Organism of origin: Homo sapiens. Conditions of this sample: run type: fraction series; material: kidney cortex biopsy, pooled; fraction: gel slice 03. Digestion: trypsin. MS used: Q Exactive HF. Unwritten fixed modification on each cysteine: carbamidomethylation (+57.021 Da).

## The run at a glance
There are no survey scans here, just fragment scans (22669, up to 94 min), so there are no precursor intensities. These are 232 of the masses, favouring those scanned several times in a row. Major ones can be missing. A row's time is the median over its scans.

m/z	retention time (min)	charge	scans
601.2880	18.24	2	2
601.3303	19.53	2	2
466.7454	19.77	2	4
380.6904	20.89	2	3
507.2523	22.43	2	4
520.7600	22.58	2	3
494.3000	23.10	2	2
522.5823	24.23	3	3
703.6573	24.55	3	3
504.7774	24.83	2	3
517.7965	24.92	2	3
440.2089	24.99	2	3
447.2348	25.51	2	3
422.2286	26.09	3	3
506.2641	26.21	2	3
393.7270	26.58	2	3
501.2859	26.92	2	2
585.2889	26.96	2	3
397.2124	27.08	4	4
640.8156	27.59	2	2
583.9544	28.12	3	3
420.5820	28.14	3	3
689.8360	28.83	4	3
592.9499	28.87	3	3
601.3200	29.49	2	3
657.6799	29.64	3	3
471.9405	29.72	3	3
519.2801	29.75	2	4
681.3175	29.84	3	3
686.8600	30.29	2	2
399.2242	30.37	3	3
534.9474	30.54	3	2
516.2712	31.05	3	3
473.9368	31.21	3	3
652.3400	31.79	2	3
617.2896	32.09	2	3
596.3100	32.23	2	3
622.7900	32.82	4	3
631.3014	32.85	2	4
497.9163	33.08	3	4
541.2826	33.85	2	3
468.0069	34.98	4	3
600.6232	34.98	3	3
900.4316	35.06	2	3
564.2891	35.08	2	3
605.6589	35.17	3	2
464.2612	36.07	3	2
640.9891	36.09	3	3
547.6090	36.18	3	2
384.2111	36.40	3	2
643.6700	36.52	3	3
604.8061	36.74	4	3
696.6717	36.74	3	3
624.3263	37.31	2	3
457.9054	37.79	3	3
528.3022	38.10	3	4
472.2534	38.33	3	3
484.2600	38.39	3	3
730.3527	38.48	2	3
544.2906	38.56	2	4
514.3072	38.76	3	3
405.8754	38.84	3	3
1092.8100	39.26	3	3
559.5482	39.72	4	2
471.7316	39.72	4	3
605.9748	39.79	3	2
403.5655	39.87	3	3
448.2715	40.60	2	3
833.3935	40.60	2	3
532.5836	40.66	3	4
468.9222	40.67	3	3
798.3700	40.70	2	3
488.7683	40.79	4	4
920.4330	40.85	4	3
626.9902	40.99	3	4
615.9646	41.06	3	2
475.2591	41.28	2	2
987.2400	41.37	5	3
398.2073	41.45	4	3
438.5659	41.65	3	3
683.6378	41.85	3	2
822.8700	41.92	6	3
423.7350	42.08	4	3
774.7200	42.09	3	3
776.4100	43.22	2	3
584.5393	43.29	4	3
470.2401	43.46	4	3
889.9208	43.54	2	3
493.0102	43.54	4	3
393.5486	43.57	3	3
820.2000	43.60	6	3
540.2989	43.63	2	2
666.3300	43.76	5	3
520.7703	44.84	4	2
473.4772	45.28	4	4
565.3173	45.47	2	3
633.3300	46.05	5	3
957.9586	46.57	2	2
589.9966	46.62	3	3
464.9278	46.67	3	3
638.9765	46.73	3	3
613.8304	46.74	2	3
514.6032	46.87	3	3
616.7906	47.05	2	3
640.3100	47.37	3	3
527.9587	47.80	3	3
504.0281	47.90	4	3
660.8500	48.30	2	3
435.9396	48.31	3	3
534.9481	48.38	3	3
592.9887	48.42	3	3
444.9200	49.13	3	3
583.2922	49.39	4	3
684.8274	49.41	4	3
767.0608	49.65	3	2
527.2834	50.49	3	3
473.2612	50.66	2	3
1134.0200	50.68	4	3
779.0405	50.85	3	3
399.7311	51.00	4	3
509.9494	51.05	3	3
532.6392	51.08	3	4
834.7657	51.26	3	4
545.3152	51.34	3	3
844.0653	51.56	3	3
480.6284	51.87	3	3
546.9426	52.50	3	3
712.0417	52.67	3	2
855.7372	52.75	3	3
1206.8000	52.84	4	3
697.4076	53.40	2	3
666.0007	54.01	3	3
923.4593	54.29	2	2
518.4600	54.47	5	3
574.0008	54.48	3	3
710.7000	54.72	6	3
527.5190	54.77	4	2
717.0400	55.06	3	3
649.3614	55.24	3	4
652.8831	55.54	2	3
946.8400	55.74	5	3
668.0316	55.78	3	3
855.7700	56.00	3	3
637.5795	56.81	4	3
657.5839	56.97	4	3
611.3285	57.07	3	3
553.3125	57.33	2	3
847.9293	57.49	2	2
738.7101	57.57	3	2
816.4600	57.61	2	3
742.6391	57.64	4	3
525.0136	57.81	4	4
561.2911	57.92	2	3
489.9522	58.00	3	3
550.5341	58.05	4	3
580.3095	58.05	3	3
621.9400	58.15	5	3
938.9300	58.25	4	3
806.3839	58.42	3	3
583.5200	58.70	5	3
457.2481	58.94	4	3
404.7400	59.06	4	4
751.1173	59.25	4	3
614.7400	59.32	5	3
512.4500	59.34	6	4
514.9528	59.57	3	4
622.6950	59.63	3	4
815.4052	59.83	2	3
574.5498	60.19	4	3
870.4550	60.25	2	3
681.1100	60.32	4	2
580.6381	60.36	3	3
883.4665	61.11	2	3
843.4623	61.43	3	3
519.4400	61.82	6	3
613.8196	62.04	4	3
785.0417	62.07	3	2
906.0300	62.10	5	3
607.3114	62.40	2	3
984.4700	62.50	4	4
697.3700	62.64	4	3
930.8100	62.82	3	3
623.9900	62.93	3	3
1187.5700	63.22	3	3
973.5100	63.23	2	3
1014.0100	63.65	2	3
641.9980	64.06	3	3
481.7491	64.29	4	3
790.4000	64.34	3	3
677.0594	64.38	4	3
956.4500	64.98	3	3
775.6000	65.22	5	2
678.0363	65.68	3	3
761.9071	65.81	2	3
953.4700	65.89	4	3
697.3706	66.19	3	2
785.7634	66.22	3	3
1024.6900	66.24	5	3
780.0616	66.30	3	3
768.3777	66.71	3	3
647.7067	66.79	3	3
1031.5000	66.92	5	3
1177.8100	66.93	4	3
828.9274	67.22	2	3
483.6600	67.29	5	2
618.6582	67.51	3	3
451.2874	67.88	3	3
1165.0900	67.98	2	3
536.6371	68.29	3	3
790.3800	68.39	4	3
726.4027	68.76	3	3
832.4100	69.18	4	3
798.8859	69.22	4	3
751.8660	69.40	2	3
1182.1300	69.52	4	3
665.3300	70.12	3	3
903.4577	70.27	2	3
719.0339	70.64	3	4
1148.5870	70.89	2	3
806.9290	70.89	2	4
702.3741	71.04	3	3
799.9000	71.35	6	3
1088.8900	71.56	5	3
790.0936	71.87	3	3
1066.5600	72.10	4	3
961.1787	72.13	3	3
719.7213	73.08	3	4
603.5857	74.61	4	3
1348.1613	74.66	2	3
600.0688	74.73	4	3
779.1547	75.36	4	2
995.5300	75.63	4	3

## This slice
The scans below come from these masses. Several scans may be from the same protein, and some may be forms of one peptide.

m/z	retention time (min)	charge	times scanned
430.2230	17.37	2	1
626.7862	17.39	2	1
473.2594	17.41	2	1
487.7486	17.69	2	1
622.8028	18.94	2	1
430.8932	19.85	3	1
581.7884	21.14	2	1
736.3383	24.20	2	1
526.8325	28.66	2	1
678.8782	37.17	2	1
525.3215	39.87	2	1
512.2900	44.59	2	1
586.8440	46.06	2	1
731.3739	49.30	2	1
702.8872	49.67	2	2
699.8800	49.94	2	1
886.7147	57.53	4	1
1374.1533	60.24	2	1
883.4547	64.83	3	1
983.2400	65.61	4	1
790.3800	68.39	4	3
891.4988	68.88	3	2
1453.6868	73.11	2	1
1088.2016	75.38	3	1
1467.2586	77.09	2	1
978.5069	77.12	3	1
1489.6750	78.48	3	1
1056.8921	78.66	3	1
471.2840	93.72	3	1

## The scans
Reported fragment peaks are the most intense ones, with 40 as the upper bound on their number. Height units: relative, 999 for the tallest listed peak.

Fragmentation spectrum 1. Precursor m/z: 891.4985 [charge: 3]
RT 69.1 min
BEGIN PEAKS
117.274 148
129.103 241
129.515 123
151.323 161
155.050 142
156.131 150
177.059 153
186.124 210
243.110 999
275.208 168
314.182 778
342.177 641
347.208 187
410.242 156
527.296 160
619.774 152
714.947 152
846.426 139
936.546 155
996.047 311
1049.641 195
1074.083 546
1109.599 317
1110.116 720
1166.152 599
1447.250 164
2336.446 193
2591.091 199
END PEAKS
Peptide matches:
1. GANVIAGVWLEEAGQKLSIYNALKK, probability 0.90
From: Plectin (PLEC, Q15149)
Peaks accounted for:
- b3+, 243.11
- a4+, 314.18
- b4+, 342.18
- y21++, 1166.15
- y19++, 1074.08
- y20++, 1109.60
- y17++, 996.05
- y1-H2O+, 129.10
- y9+, 1049.64
- y2+, 275.21
- y8+, 936.55

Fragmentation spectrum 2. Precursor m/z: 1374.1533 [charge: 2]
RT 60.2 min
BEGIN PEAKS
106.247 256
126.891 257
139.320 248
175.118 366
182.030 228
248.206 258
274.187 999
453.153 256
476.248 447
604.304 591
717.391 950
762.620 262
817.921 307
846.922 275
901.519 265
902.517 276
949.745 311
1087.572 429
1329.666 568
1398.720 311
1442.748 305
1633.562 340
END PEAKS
Peptide matches:
1. LQM[Oxidation]EAGLCEEQLNQADALLQSDVR, probability 0.90
From: Plectin (PLEC, Q15149)
Peaks accounted for:
- y2+, 274.19
- y6+, 717.39
- y5+, 604.30
- y12+, 1329.67
- y4+, 476.25
- y10+, 1087.57
- y1+, 175.12
- y13+, 1442.75
- y8+ isotope, 902.52
- y8+, 901.52

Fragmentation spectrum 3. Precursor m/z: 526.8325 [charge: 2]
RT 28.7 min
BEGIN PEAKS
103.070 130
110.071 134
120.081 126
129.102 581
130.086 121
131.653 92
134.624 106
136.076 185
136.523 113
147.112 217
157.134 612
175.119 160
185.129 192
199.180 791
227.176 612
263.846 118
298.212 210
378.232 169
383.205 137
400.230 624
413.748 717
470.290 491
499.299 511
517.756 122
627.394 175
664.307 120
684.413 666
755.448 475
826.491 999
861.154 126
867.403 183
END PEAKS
Peptide matches:
1. LLAAGKVPQR, probability 0.99
From: Plectin (PLEC, Q15149)
Peaks accounted for:
- y8+, 826.49
- a2+, 199.18
- y8++, 413.75
- y6+, 684.41
- y3+, 400.23
- internal-LA-CO, 157.13
- b2+, 227.18
- y4+, 499.30
- y9++, 470.29
- y7+, 755.45
- b3+, 298.21
- internal-LA, 185.13
- y5+, 627.39
- y7++, 378.23
- y1+, 175.12
- y3-NH3+, 383.21

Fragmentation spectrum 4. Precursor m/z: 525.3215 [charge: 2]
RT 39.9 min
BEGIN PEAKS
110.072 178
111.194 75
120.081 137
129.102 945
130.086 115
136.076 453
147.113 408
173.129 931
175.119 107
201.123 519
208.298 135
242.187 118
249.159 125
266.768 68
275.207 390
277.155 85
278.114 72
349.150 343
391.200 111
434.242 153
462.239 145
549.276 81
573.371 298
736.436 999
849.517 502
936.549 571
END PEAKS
Peptide matches:
1. LSIYNALKK, probability 0.99
From: Plectin (PLEC, Q15149)
Peaks accounted for:
- y6+, 736.44
- y1-H2O+, 129.10
- a2+, 173.13
- y8+, 936.55
- b2+, 201.12
- y7+, 849.52
- immonium Y, 136.08
- y1+, 147.11
- y2+, 275.21
- internal-YNA, 349.15
- y5+, 573.37
- internal-IY-CO, 249.16
- internal-LK, 242.19
- y1-NH3+, 130.09
- internal-IYN, 391.20
- internal-IY, 277.16
- internal-YN, 278.11

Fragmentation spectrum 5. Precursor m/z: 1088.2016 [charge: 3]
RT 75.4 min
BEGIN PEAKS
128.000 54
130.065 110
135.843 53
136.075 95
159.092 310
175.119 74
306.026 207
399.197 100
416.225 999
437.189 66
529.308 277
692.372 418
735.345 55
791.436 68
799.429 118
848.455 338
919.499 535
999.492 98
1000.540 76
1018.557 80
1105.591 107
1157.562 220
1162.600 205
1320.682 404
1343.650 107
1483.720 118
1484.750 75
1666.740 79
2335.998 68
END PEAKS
Peptide matches:
1. SLREALEAESAWCYLYGTGSVAGVYLPGSR, probability 0.99
From: Plectin (PLEC, Q15149)
Peaks accounted for:
- y4+, 416.23
- y9+, 919.50
- y6+, 692.37
- y14+, 1320.68
- y8+, 848.46
- immonium W, 159.09
- y5+, 529.31
- b11+, 1157.56
- y12+, 1162.60
- b7+, 799.43
- y15+, 1483.72
- b12+, 1343.65
- y11+, 1105.59
- y4-NH3+, 399.20
- b9+, 999.49
- immonium Y, 136.08
- y10+, 1018.56
- b14+, 1666.74
- y10-H2O+, 1000.54
- y1+, 175.12
- y7+, 791.44

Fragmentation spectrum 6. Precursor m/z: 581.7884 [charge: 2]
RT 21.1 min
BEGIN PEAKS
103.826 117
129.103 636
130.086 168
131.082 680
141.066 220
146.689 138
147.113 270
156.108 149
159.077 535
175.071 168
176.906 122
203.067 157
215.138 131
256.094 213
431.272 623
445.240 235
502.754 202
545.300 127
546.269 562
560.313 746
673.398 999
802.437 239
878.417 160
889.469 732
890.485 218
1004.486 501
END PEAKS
Peptide matches:
1. ASDSELERQK, probability 0.99
From: Plectin (PLEC, Q15149)
Peaks accounted for:
- y5+, 673.40
- y4+, 560.31
- y7+, 889.47
- a2+, 131.08
- y1-H2O+, 129.10
- y3+, 431.27
- y9++, 546.27
- b2+, 159.08
- y1+, 147.11
- y6+, 802.44
- y7++, 445.24
- b2-H2O+, 141.07
- b3-H2O+, 256.09
- y8++, 502.75
- y1-NH3+, 130.09
- internal-SD-CO, 175.07
- internal-SD, 203.07

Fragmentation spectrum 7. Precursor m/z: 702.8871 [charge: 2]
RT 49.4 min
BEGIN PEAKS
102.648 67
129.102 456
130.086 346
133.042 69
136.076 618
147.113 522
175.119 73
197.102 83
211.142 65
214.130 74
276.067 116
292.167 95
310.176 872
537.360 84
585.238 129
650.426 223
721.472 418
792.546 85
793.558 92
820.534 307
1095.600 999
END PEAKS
Peptide matches:
1. GRLPLLAVCDYK, probability 0.99
From: Plectin (PLEC, Q15149)
Peaks accounted for:
- b10+, 1095.60
- y2+, 310.18
- immonium Y, 136.08
- y1+, 147.11
- y1-H2O+, 129.10
- b7+, 721.47
- y1-NH3+, 130.09
- b8+, 820.53
- b6+, 650.43
- y4+, 585.24
- internal-CD, 276.07
- y2-H2O+, 292.17
- a8+, 792.55
- b2-NH3+, 197.10
- b2+, 214.13
- immonium C(cam), 133.04
- internal-LP, 211.14

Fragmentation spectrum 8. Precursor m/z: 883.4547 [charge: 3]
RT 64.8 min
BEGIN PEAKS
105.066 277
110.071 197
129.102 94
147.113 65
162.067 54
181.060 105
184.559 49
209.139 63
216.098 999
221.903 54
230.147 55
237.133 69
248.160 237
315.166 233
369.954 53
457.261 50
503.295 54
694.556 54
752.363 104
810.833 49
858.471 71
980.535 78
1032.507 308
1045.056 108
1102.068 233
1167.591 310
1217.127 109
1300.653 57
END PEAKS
Peptide matches:
1. SQVMDEATALQLREGLTSIEEVTK, probability 0.90
From: Plectin (PLEC, Q15149)
Peaks accounted for:
- b2+, 216.10
- y21++, 1167.59
- y2+, 248.16
- b3+, 315.17
- y20++, 1102.07
- y22++, 1217.13
- y1-H2O+, 129.10
- y15++, 858.47
- y1+, 147.11
- y2-H2O+, 230.15

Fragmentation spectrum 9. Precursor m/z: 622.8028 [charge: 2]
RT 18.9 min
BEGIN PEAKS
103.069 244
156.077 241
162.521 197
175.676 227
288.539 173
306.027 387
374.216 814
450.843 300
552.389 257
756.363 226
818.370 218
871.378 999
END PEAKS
Peptide matches:
1. AQARAEEDAQR, probability 0.90
From: Plectin (PLEC, Q15149)
Peaks accounted for:
- b8+, 871.38
- y3+, 374.22
- b7+, 756.36
- y7+, 818.37

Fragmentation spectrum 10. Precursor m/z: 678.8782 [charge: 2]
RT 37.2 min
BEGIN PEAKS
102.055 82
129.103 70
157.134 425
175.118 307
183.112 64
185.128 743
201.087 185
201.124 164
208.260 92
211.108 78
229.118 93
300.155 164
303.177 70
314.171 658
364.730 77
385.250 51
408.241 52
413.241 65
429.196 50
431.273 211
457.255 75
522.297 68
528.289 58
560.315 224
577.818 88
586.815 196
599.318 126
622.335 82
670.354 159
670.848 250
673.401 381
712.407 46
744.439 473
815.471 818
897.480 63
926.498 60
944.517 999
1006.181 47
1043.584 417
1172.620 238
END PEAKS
Peptide matches:
1. LAEVEAALEKQR, probability 0.99
From: Plectin (PLEC, Q15149)
Peaks accounted for:
- y8+, 944.52
- y7+, 815.47
- b2+, 185.13
- b3+, 314.17
- y6+, 744.44
- a2+, 157.13
- y9+, 1043.58
- y5+, 673.40
- y1+, 175.12
- y10+, 1172.62
- y4+, 560.32
- y3+, 431.27
- y10++, 586.82
- internal-AE, 201.09
- internal-AEV, 300.16
- internal-EV-CO, 201.12
- precursor-NH3++, 670.35
- internal-EV, 229.12
- y10-H2O++, 577.82
- immonium E, 102.06
- y11++, 622.34
- internal-EV-H2O, 211.11
- y2+, 303.18
- y9++, 522.30
- b4+, 413.24
- y7++, 408.24
- internal-AEVE, 429.20

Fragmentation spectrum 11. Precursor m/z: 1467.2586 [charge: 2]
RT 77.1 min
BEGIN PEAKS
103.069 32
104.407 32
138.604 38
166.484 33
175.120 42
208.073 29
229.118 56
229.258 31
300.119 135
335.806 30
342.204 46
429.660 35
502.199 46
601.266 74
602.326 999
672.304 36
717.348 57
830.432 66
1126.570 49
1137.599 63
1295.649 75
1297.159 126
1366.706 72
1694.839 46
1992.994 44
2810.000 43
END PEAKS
Peptide matches:
1. DLLPSDMAVALLEAQAGTGHIIDPATSAR, probability 0.90
From: Plectin (PLEC, Q15149)
Peaks accounted for:
- y6+, 602.33
- internal-PSD, 300.12
- y13+, 1295.65
- internal-PSDMAV, 601.27
- y14+, 1366.71
- y8+, 830.43
- y11+, 1137.60
- y7+, 717.35
- b2+, 229.12
- b11+, 1126.57
- b3+, 342.20
- internal-PSDMA, 502.20
- y17+, 1694.84
- y1+, 175.12

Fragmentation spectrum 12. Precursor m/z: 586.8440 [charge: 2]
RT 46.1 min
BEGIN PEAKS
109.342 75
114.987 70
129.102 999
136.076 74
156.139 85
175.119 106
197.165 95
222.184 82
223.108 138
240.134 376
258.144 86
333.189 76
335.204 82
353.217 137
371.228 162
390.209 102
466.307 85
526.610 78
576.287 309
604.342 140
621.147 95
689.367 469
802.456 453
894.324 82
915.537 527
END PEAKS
Peptide matches:
1. EKLLLWSQR, probability 0.99
From: Plectin (PLEC, Q15149)
Peaks accounted for:
- y7+, 915.54
- y5+, 689.37
- y6+, 802.46
- b2-H2O+, 240.13
- y4+, 576.29
- b3+, 371.23
- b3-H2O+, 353.22
- y1+, 175.12
- y3+, 390.21
- b2+, 258.14

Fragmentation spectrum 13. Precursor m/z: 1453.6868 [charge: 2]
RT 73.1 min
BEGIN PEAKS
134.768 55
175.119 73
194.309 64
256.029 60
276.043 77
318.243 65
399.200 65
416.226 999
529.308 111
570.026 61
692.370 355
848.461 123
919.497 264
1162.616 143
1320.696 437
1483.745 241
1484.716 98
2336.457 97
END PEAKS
Compared with scan 5, this peptide measures about 356.22 Da lighter. The peaks in common include scan 5's y4+, y5+, y6+, y8+, y9+, y12+, y14+ and y15+.
Peptide matches:
1. EALEAESAWCYLYGTGSVAGVYLPGSR, probability 0.90
From: Plectin (PLEC, Q15149)
Peaks accounted for:
- y4+, 416.23
- y14+, 1320.70
- y6+, 692.37
- y9+, 919.50
- y15+, 1483.75
- y12+, 1162.62
- y8+, 848.46
- y5+, 529.31
- y1+, 175.12
- y4-NH3+, 399.20

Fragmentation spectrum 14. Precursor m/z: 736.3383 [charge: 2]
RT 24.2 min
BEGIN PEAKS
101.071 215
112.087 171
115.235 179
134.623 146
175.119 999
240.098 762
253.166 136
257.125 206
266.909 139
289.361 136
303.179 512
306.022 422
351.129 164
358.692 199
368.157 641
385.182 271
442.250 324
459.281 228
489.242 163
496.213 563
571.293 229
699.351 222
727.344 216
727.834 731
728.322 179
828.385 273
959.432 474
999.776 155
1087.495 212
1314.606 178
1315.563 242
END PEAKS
Peptide matches:
1. [Gln->pyro-Glu]-QQQQMEQERQR, probability 0.99
From: Plectin (PLEC, Q15149)
Peaks accounted for:
- y1+, 175.12
- b2+, 240.10
- precursor-NH3++, 727.83
- b3+, 368.16
- b4+, 496.21
- y2+, 303.18
- y7-NH3+, 959.43
- y3-NH3+, 442.25
- y6-NH3+, 828.39
- internal-QQQ, 385.18
- y4-NH3+, 571.29
- y3+, 459.28
- y5-NH3+, 699.35
- precursor-H2O++, 727.34
- immonium Q, 101.07
- y8-NH3+, 1087.50
- internal-QQ, 257.13
- y5++, 358.69
- immonium R-NH3, 112.09
- b3-NH3+, 351.13

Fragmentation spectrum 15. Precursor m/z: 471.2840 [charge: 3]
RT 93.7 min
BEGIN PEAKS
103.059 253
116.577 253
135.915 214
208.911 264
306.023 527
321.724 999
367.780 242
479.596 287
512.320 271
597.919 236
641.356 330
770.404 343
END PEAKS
Peptide matches:
1. LRIEEEIRVVR, probability 0.90
From: Plectin (PLEC, Q15149)
Peaks accounted for:
- y5++, 321.72
- b6+, 770.40
- b5+, 641.36
- b4+, 512.32

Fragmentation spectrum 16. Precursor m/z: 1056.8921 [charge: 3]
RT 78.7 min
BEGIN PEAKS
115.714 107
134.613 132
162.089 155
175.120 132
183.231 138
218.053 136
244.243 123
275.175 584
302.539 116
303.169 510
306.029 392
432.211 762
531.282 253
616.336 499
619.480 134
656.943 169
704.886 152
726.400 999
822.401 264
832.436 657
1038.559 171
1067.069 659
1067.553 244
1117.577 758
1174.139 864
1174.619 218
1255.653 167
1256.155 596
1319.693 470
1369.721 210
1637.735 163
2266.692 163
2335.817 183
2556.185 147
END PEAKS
Peptide matches:
1. [Acetyl]-FLEVQYLTGGLIEPDTPGRVPLDEALQR, probability 0.35
From: Plectin (PLEC, Q15149), if the peptide is right
Peaks accounted for:
- y13++, 726.40
- y22++, 1174.14
- b3+, 432.21
- y21++, 1117.58
- y20++, 1067.07
- y15++, 832.44
- a2+, 275.18
- b2+, 303.17
- y5+, 616.34
- y24++, 1319.69
- b6+, 822.40
- b4+, 531.28
- y19++, 1038.56
- y23++, 1255.65
- a1+, 162.09
- y1+, 175.12

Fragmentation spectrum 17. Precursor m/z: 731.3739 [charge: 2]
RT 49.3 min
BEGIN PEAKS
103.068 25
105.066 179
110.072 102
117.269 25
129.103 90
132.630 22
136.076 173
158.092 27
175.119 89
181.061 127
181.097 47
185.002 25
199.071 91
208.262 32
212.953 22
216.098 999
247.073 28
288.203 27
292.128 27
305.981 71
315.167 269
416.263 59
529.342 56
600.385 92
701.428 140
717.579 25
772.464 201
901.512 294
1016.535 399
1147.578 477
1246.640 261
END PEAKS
Peptide matches:
1. SQVMDEATALQLR, probability 0.99
From: Plectin (PLEC, Q15149)
Peaks accounted for:
- b2+, 216.10
- y10+, 1147.58
- y9+, 1016.54
- y8+, 901.51
- b3+, 315.17
- y11+, 1246.64
- y7+, 772.46
- y6+, 701.43
- y5+, 600.39
- b2-NH3+, 199.07
- y1+, 175.12
- y3+, 416.26
- y4+, 529.34
- internal-MD, 247.07
- y1-NH3+, 158.09
- y2+, 288.20

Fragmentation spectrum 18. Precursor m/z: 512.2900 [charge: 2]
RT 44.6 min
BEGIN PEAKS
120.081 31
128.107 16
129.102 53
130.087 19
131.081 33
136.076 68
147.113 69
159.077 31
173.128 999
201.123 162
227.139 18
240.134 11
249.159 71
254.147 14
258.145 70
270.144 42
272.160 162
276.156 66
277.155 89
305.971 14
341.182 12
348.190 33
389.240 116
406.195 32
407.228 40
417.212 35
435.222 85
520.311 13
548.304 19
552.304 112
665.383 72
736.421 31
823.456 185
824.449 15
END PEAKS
Peptide matches:
1. SLSAIYLEK, probability 0.99
From: Plectin (PLEC, Q15149)
Peaks accounted for:
- a2+, 173.13
- y7+, 823.46
- internal-LSA, 272.16
- b2+, 201.12
- y3+, 389.24
- y4+, 552.30
- internal-IY, 277.16
- internal-SAIY, 435.22
- y5+, 665.38
- internal-IY-CO, 249.16
- y2-H2O+, 258.15
- y1+, 147.11
- immonium Y, 136.08
- y2+, 276.16
- y1-H2O+, 129.10
- b3-H2O+, 270.14
- internal-AIY, 348.19
- internal-SA-CO, 131.08
- internal-YLE, 406.20
- internal-SA, 159.08
- y6+, 736.42
- y1-NH3+, 130.09
- internal-LSA-H2O, 254.15
- b4-H2O+, 341.18

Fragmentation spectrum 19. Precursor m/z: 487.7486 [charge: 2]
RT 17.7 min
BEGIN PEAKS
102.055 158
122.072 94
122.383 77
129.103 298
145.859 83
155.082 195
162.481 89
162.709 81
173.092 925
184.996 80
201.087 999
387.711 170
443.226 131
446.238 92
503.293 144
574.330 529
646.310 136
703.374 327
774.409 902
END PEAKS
Peptide matches:
1. AEAEAAREK, probability 0.99
From: Plectin (PLEC, Q15149)
Peaks accounted for:
- b2+, 201.09
- a2+, 173.09
- y7+, 774.41
- y5+, 574.33
- y6+, 703.37
- y1-H2O+, 129.10
- y7++, 387.71
- immonium E, 102.06
- y4+, 503.29
- y8-H2O++, 443.23

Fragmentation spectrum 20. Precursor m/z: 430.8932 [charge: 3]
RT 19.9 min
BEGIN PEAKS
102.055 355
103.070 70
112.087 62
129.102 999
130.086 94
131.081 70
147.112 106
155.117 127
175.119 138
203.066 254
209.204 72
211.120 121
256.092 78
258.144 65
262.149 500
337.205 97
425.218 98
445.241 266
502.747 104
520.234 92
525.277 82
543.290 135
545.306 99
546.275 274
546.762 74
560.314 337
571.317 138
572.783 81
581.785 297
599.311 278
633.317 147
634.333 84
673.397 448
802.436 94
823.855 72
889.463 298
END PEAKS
Relative to scan 6, this peptide measures about 128.10 Da heavier. The peaks in common include scan 6's y1+, y4+, y5+, y6+, y7+, y7++, y8++ and y9++.
Peptide matches:
1. KASDSELERQK, probability 0.99
From: Plectin (PLEC, Q15149)
Peaks accounted for:
- y1-H2O+, 129.10
- y5+, 673.40
- immonium E, 102.06
- y4+, 560.31
- y7+, 889.46
- y10++, 581.79
- y9++, 546.28
- y7++, 445.24
- internal-SD, 203.07
- y4-NH3+, 543.29
- y1+, 147.11
- y8++, 502.75
- precursor-NH3+++, 425.22
- y5++, 337.21
- y6+, 802.44
- y1-NH3+, 130.09
- b10++, 572.78
- y2-NH3+, 258.14
- immonium R-NH3, 112.09

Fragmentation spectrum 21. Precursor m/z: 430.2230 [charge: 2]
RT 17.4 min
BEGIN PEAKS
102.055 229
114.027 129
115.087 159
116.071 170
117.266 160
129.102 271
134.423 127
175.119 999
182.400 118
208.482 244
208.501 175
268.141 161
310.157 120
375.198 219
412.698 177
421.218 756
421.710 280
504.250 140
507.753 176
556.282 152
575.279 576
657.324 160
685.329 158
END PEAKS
Peptide matches:
1. QRAEAER, probability 0.98
From: Plectin (PLEC, Q15149) (or a close relative)
Peaks accounted for:
- y1+, 175.12
- precursor-H2O++, 421.22
- y5+, 575.28
- precursor-NH3++, 421.71
- immonium E, 102.06
- y3+, 375.20
- b2-NH3+, 268.14
- b6+, 685.33
- b5+, 556.28
- y4+, 504.25

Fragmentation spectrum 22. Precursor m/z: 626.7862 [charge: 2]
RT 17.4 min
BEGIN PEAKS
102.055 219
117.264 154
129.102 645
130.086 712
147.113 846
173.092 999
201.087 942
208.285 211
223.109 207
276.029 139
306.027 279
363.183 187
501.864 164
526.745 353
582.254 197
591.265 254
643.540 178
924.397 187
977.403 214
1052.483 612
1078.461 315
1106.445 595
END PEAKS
Peptide matches:
1. AEEESRSTSEK, probability 0.98
From: Plectin (PLEC, Q15149)
Peaks accounted for:
- a2+, 173.09
- b2+, 201.09
- y1+, 147.11
- y1-NH3+, 130.09
- y1-H2O+, 129.10
- y9+, 1052.48
- b10+, 1106.45
- y9++, 526.75
- a10+, 1078.46
- y10++, 591.27
- immonium E, 102.06
- b9+, 977.40
- y10-H2O++, 582.25
- y3+, 363.18

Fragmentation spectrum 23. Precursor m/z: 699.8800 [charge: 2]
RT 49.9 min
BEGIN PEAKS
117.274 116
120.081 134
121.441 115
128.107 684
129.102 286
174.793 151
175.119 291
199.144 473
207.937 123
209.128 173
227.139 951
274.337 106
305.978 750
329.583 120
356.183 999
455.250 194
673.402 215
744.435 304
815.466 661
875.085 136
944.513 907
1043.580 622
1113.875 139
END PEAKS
Relative to scan 10, this peptide measures about 42.00 Da heavier. Recurring here: that scan's y1+, y5+, y6+, y7+, y8+ and y9+. Moved by the same mass: that scan's b2+ to 227.14, b3+ to 356.18, b4+ to 455.25.
Peptide matches:
1. [Acetyl]-LAEVEAALEKQR, probability 0.85
From: Plectin (PLEC, Q15149)
Peaks accounted for:
- b3+, 356.18
- b2+, 227.14
- y8+, 944.51
- a1+, 128.11
- y7+, 815.47
- y9+, 1043.58
- a2+, 199.14
- y6+, 744.44
- y1+, 175.12
- y5+, 673.40
- b4+, 455.25
- b2-H2O+, 209.13

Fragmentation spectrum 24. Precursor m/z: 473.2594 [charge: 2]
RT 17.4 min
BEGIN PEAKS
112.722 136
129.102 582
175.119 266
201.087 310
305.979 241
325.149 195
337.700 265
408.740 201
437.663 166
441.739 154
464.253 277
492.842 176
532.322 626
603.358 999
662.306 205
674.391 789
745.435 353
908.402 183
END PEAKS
Peptide matches:
1. EAAAATQKR, probability 0.99
From: Plectin (PLEC, Q15149)
Peaks accounted for:
- y5+, 603.36
- y6+, 674.39
- y4+, 532.32
- y7+, 745.44
- b2+, 201.09
- precursor-H2O++, 464.25
- y1+, 175.12
- y6++, 337.70
- y8++, 408.74
- b4-H2O+, 325.15

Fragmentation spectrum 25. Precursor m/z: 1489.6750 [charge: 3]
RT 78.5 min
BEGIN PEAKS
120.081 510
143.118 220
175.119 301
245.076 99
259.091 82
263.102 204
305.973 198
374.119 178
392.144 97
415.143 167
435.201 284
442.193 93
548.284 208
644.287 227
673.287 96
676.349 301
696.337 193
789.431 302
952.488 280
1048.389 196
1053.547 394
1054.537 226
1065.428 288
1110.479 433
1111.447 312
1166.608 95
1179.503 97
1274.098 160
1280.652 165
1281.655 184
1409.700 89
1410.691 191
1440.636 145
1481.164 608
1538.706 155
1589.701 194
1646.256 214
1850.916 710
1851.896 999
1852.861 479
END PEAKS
Peptide matches:
1. GLFDEEMNEILTDPSDDTKGFFDPNTEENLTYLQLMER, probability 0.90
From: Plectin (PLEC, Q15149)
Peaks accounted for:
- y15+, 1850.92
- immonium F, 120.08
- y8+, 1053.55
- y6+, 789.43
- y5+, 676.35
- y1+, 175.12
- b9+, 1065.43
- y3+, 435.20
- y7+, 952.49
- internal-PSDDTK, 644.29
- a2+, 143.12
- y4+, 548.28
- internal-FD, 263.10
- b9-NH3+, 1048.39
- y10+ isotope, 1281.66
- internal-DEE, 374.12
- internal-DPSD, 415.14
- y10+, 1280.65
- internal-DE, 245.08
- internal-FDE, 392.14
- b6-H2O+, 673.29
- y9+, 1166.61
- internal-PNTE, 442.19
- y11+, 1409.70
- internal-EE, 259.09

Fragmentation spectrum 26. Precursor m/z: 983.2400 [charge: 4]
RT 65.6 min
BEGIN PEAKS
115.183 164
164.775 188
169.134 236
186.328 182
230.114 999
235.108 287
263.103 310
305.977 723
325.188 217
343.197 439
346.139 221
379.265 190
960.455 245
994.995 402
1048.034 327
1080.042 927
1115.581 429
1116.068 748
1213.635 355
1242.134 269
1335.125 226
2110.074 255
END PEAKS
Peptide matches:
1. TQLASWSDPTEETGPVAGILDTETLEKVSITEAM[Oxidation]HR with an M+1 precursor, probability 0.60
From: Plectin (PLEC, Q15149), if the peptide is right
Peaks accounted for:
- b2+, 230.11
- y19++, 1080.04
- b3+, 343.20
- y20++, 1115.58
- y17++, 995.00
- y22++, 1213.64
- y23++, 1242.13
- y8+, 960.46
- b3-H2O+, 325.19

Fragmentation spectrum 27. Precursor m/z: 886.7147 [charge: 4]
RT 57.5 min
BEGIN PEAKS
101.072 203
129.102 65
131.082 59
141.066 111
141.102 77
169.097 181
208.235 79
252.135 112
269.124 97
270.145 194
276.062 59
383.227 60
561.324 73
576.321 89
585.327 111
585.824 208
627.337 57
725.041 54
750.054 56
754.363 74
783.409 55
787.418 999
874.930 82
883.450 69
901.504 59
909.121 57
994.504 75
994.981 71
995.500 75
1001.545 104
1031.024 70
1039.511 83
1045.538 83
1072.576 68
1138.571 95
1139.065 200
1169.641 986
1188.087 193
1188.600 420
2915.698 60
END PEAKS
Peptide matches:
1. GTQGAEEVLRAHEEQLKEAQAVPATLPELEATK, probability 0.90
From: Plectin (PLEC, Q15149)
Peaks accounted for:
- y7+, 787.42
- y11+, 1169.64
- immonium Q, 101.07
- b21++ isotope, 1139.07
- internal-PAT, 270.15
- b22++, 1188.09
- internal-PA, 169.10
- internal-PAT-H2O, 252.14
- b2-H2O+, 141.07
- y11++, 585.33
- y9+, 1001.55
- b3-H2O+, 269.12
- b21++, 1138.57
- y11-H2O++, 576.32
- b16++, 874.93
- internal-PA-CO, 141.10
- b18-H2O++, 994.50
- b14++, 754.36
- y5+, 561.32
- b18-NH3++, 994.98
- y10+, 1072.58
- y1-H2O+, 129.10
- internal-PATL, 383.23
- a2+, 131.08

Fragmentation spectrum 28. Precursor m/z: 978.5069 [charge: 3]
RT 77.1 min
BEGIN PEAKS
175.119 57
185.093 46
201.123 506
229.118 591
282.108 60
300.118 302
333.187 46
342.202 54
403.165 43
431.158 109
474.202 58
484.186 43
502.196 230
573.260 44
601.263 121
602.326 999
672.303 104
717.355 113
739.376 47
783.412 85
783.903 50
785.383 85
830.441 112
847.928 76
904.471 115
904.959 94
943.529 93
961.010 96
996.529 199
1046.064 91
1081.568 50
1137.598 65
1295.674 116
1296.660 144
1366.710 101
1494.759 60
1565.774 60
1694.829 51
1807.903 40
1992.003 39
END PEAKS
Same neutral mass as scan 11, at another charge and at about the same time. Shared peaks include scan 11's y1+, y6+, y7+, y8+, y11+, y13+, y14+ and y17+.
Peptide matches:
1. DLLPSDMAVALLEAQAGTGHIIDPATSAR, probability 0.99
From: Plectin (PLEC, Q15149)
Peaks accounted for:
- y6+, 602.33
- b2+, 229.12
- a2+, 201.12
- internal-PSD, 300.12
- internal-PSDMA, 502.20
- y20++, 996.53
- y26++, 1296.66
- internal-PSDMAV, 601.26
- y13+, 1295.67
- y18++, 904.47
- y7+, 717.36
- y8+, 830.44
- internal-PSDM, 431.16
- y14+, 1366.71
- y19++, 961.01
- y9+, 943.53
- y21++, 1046.06
- y16++, 783.41
- y17++, 847.93
- y11+, 1137.60
- y15+, 1494.76
- internal-PSD-H2O, 282.11
- y1+, 175.12
- b3+, 342.20
- y17+, 1694.83
- y22++, 1081.57
- y15-NH3++, 739.38
- internal-PS, 185.09
- y3+, 333.19
- y18+, 1807.90

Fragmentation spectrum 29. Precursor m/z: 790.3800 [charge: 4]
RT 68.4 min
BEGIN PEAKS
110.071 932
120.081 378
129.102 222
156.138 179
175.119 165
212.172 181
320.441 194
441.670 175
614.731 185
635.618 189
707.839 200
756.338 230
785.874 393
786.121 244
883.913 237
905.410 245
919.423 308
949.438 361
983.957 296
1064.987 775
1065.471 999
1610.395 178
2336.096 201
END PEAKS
Peptide matches:
1. QALHSLELHYQAFLRDSQDAGGFGPEDR with an M+1 precursor, probability 0.35
2. QALHSLELHYQ[Deamidated]AFLRDSQDAGGFGPEDR, probability 0.15
3. Q[Deamidated]ALHSLELHYQAFLRDSQDAGGFGPEDR, probability 0.05
From: Plectin (PLEC, Q15149), if the peptide is right
Peaks accounted for (first sequence):
- immonium H, 110.07
- y19++, 1064.99
- precursor-NH3++++, 785.87
- immonium F, 120.08
- y17++, 919.42
- y9+, 905.41
- precursor-NH3++++ isotope, 786.12
- y16++, 883.91
- y1+, 175.12

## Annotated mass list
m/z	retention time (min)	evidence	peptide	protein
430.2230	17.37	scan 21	QRAEAER	PLEC (or a close relative)
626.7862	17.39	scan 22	AEEESRSTSEK	PLEC
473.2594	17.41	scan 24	EAAAATQKR	PLEC
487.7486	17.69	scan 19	AEAEAAREK	PLEC
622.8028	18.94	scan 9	AQARAEEDAQR	PLEC
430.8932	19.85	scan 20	KASDSELERQK	PLEC
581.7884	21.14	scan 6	ASDSELERQK	PLEC
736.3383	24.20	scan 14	[Gln->pyro-Glu]-QQQQMEQERQR	PLEC
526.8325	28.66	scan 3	LLAAGKVPQR	PLEC
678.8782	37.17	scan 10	LAEVEAALEKQR	PLEC
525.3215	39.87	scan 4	LSIYNALKK	PLEC
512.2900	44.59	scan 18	SLSAIYLEK	PLEC
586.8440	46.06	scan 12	EKLLLWSQR	PLEC
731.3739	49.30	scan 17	SQVMDEATALQLR	PLEC
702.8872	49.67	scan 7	GRLPLLAVCDYK	PLEC
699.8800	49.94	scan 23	[Acetyl]-LAEVEAALEKQR	PLEC
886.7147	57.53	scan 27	GTQGAEEVLRAHEEQLKEAQAVPATLPELEATK	PLEC
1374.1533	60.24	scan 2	LQM[Oxidation]EAGLCEEQLNQADALLQSDVR	PLEC
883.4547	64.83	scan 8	SQVMDEATALQLREGLTSIEEVTK	PLEC
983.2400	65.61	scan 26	TQLASWSDPTEETGPVAGILDTETLEKVSITEAM[Oxidation]HR with an M+1 precursor (uncertain)	PLEC, if the peptide is right
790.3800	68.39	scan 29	QALHSLELHYQAFLRDSQDAGGFGPEDR with an M+1 precursor (only a guess)	PLEC, if the peptide is right
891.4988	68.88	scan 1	GANVIAGVWLEEAGQKLSIYNALKK	PLEC
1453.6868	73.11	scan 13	EALEAESAWCYLYGTGSVAGVYLPGSR	PLEC
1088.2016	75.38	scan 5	SLREALEAESAWCYLYGTGSVAGVYLPGSR	PLEC
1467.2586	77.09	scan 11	DLLPSDMAVALLEAQAGTGHIIDPATSAR	PLEC
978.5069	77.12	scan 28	DLLPSDMAVALLEAQAGTGHIIDPATSAR	PLEC
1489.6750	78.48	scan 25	GLFDEEMNEILTDPSDDTKGFFDPNTEENLTYLQLMER	PLEC
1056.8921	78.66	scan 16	[Acetyl]-FLEVQYLTGGLIEPDTPGRVPLDEALQR (only a guess)	PLEC, if the peptide is right
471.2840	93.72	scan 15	LRIEEEIRVVR	PLEC

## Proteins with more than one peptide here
- Scans 1, 2, 3, 4, 5, 6, 7, 8, 9, 10, 11, 12, 13, 14, 15, 17, 18, 19, 20, 21, 22, 23, 24, 25, 27 and 28: 24 peptides of Plectin (PLEC, Q15149). These scans cover residues 299-307, 538-571, 942-953, 1216-1224, 1234-1266, 1499-1510, 1585-1595, 1660-1668, 1879-1887, 1911-1921, 1964-1970, 2037-2047, 2532-2542, 2674-2684, 3159-3212, 3809-3838, 4037-4060 and 4207-4244 of its 4684 residues. 1 of the peptides could also come from a close relative. Scans 16, 26 and 29 may belong here too.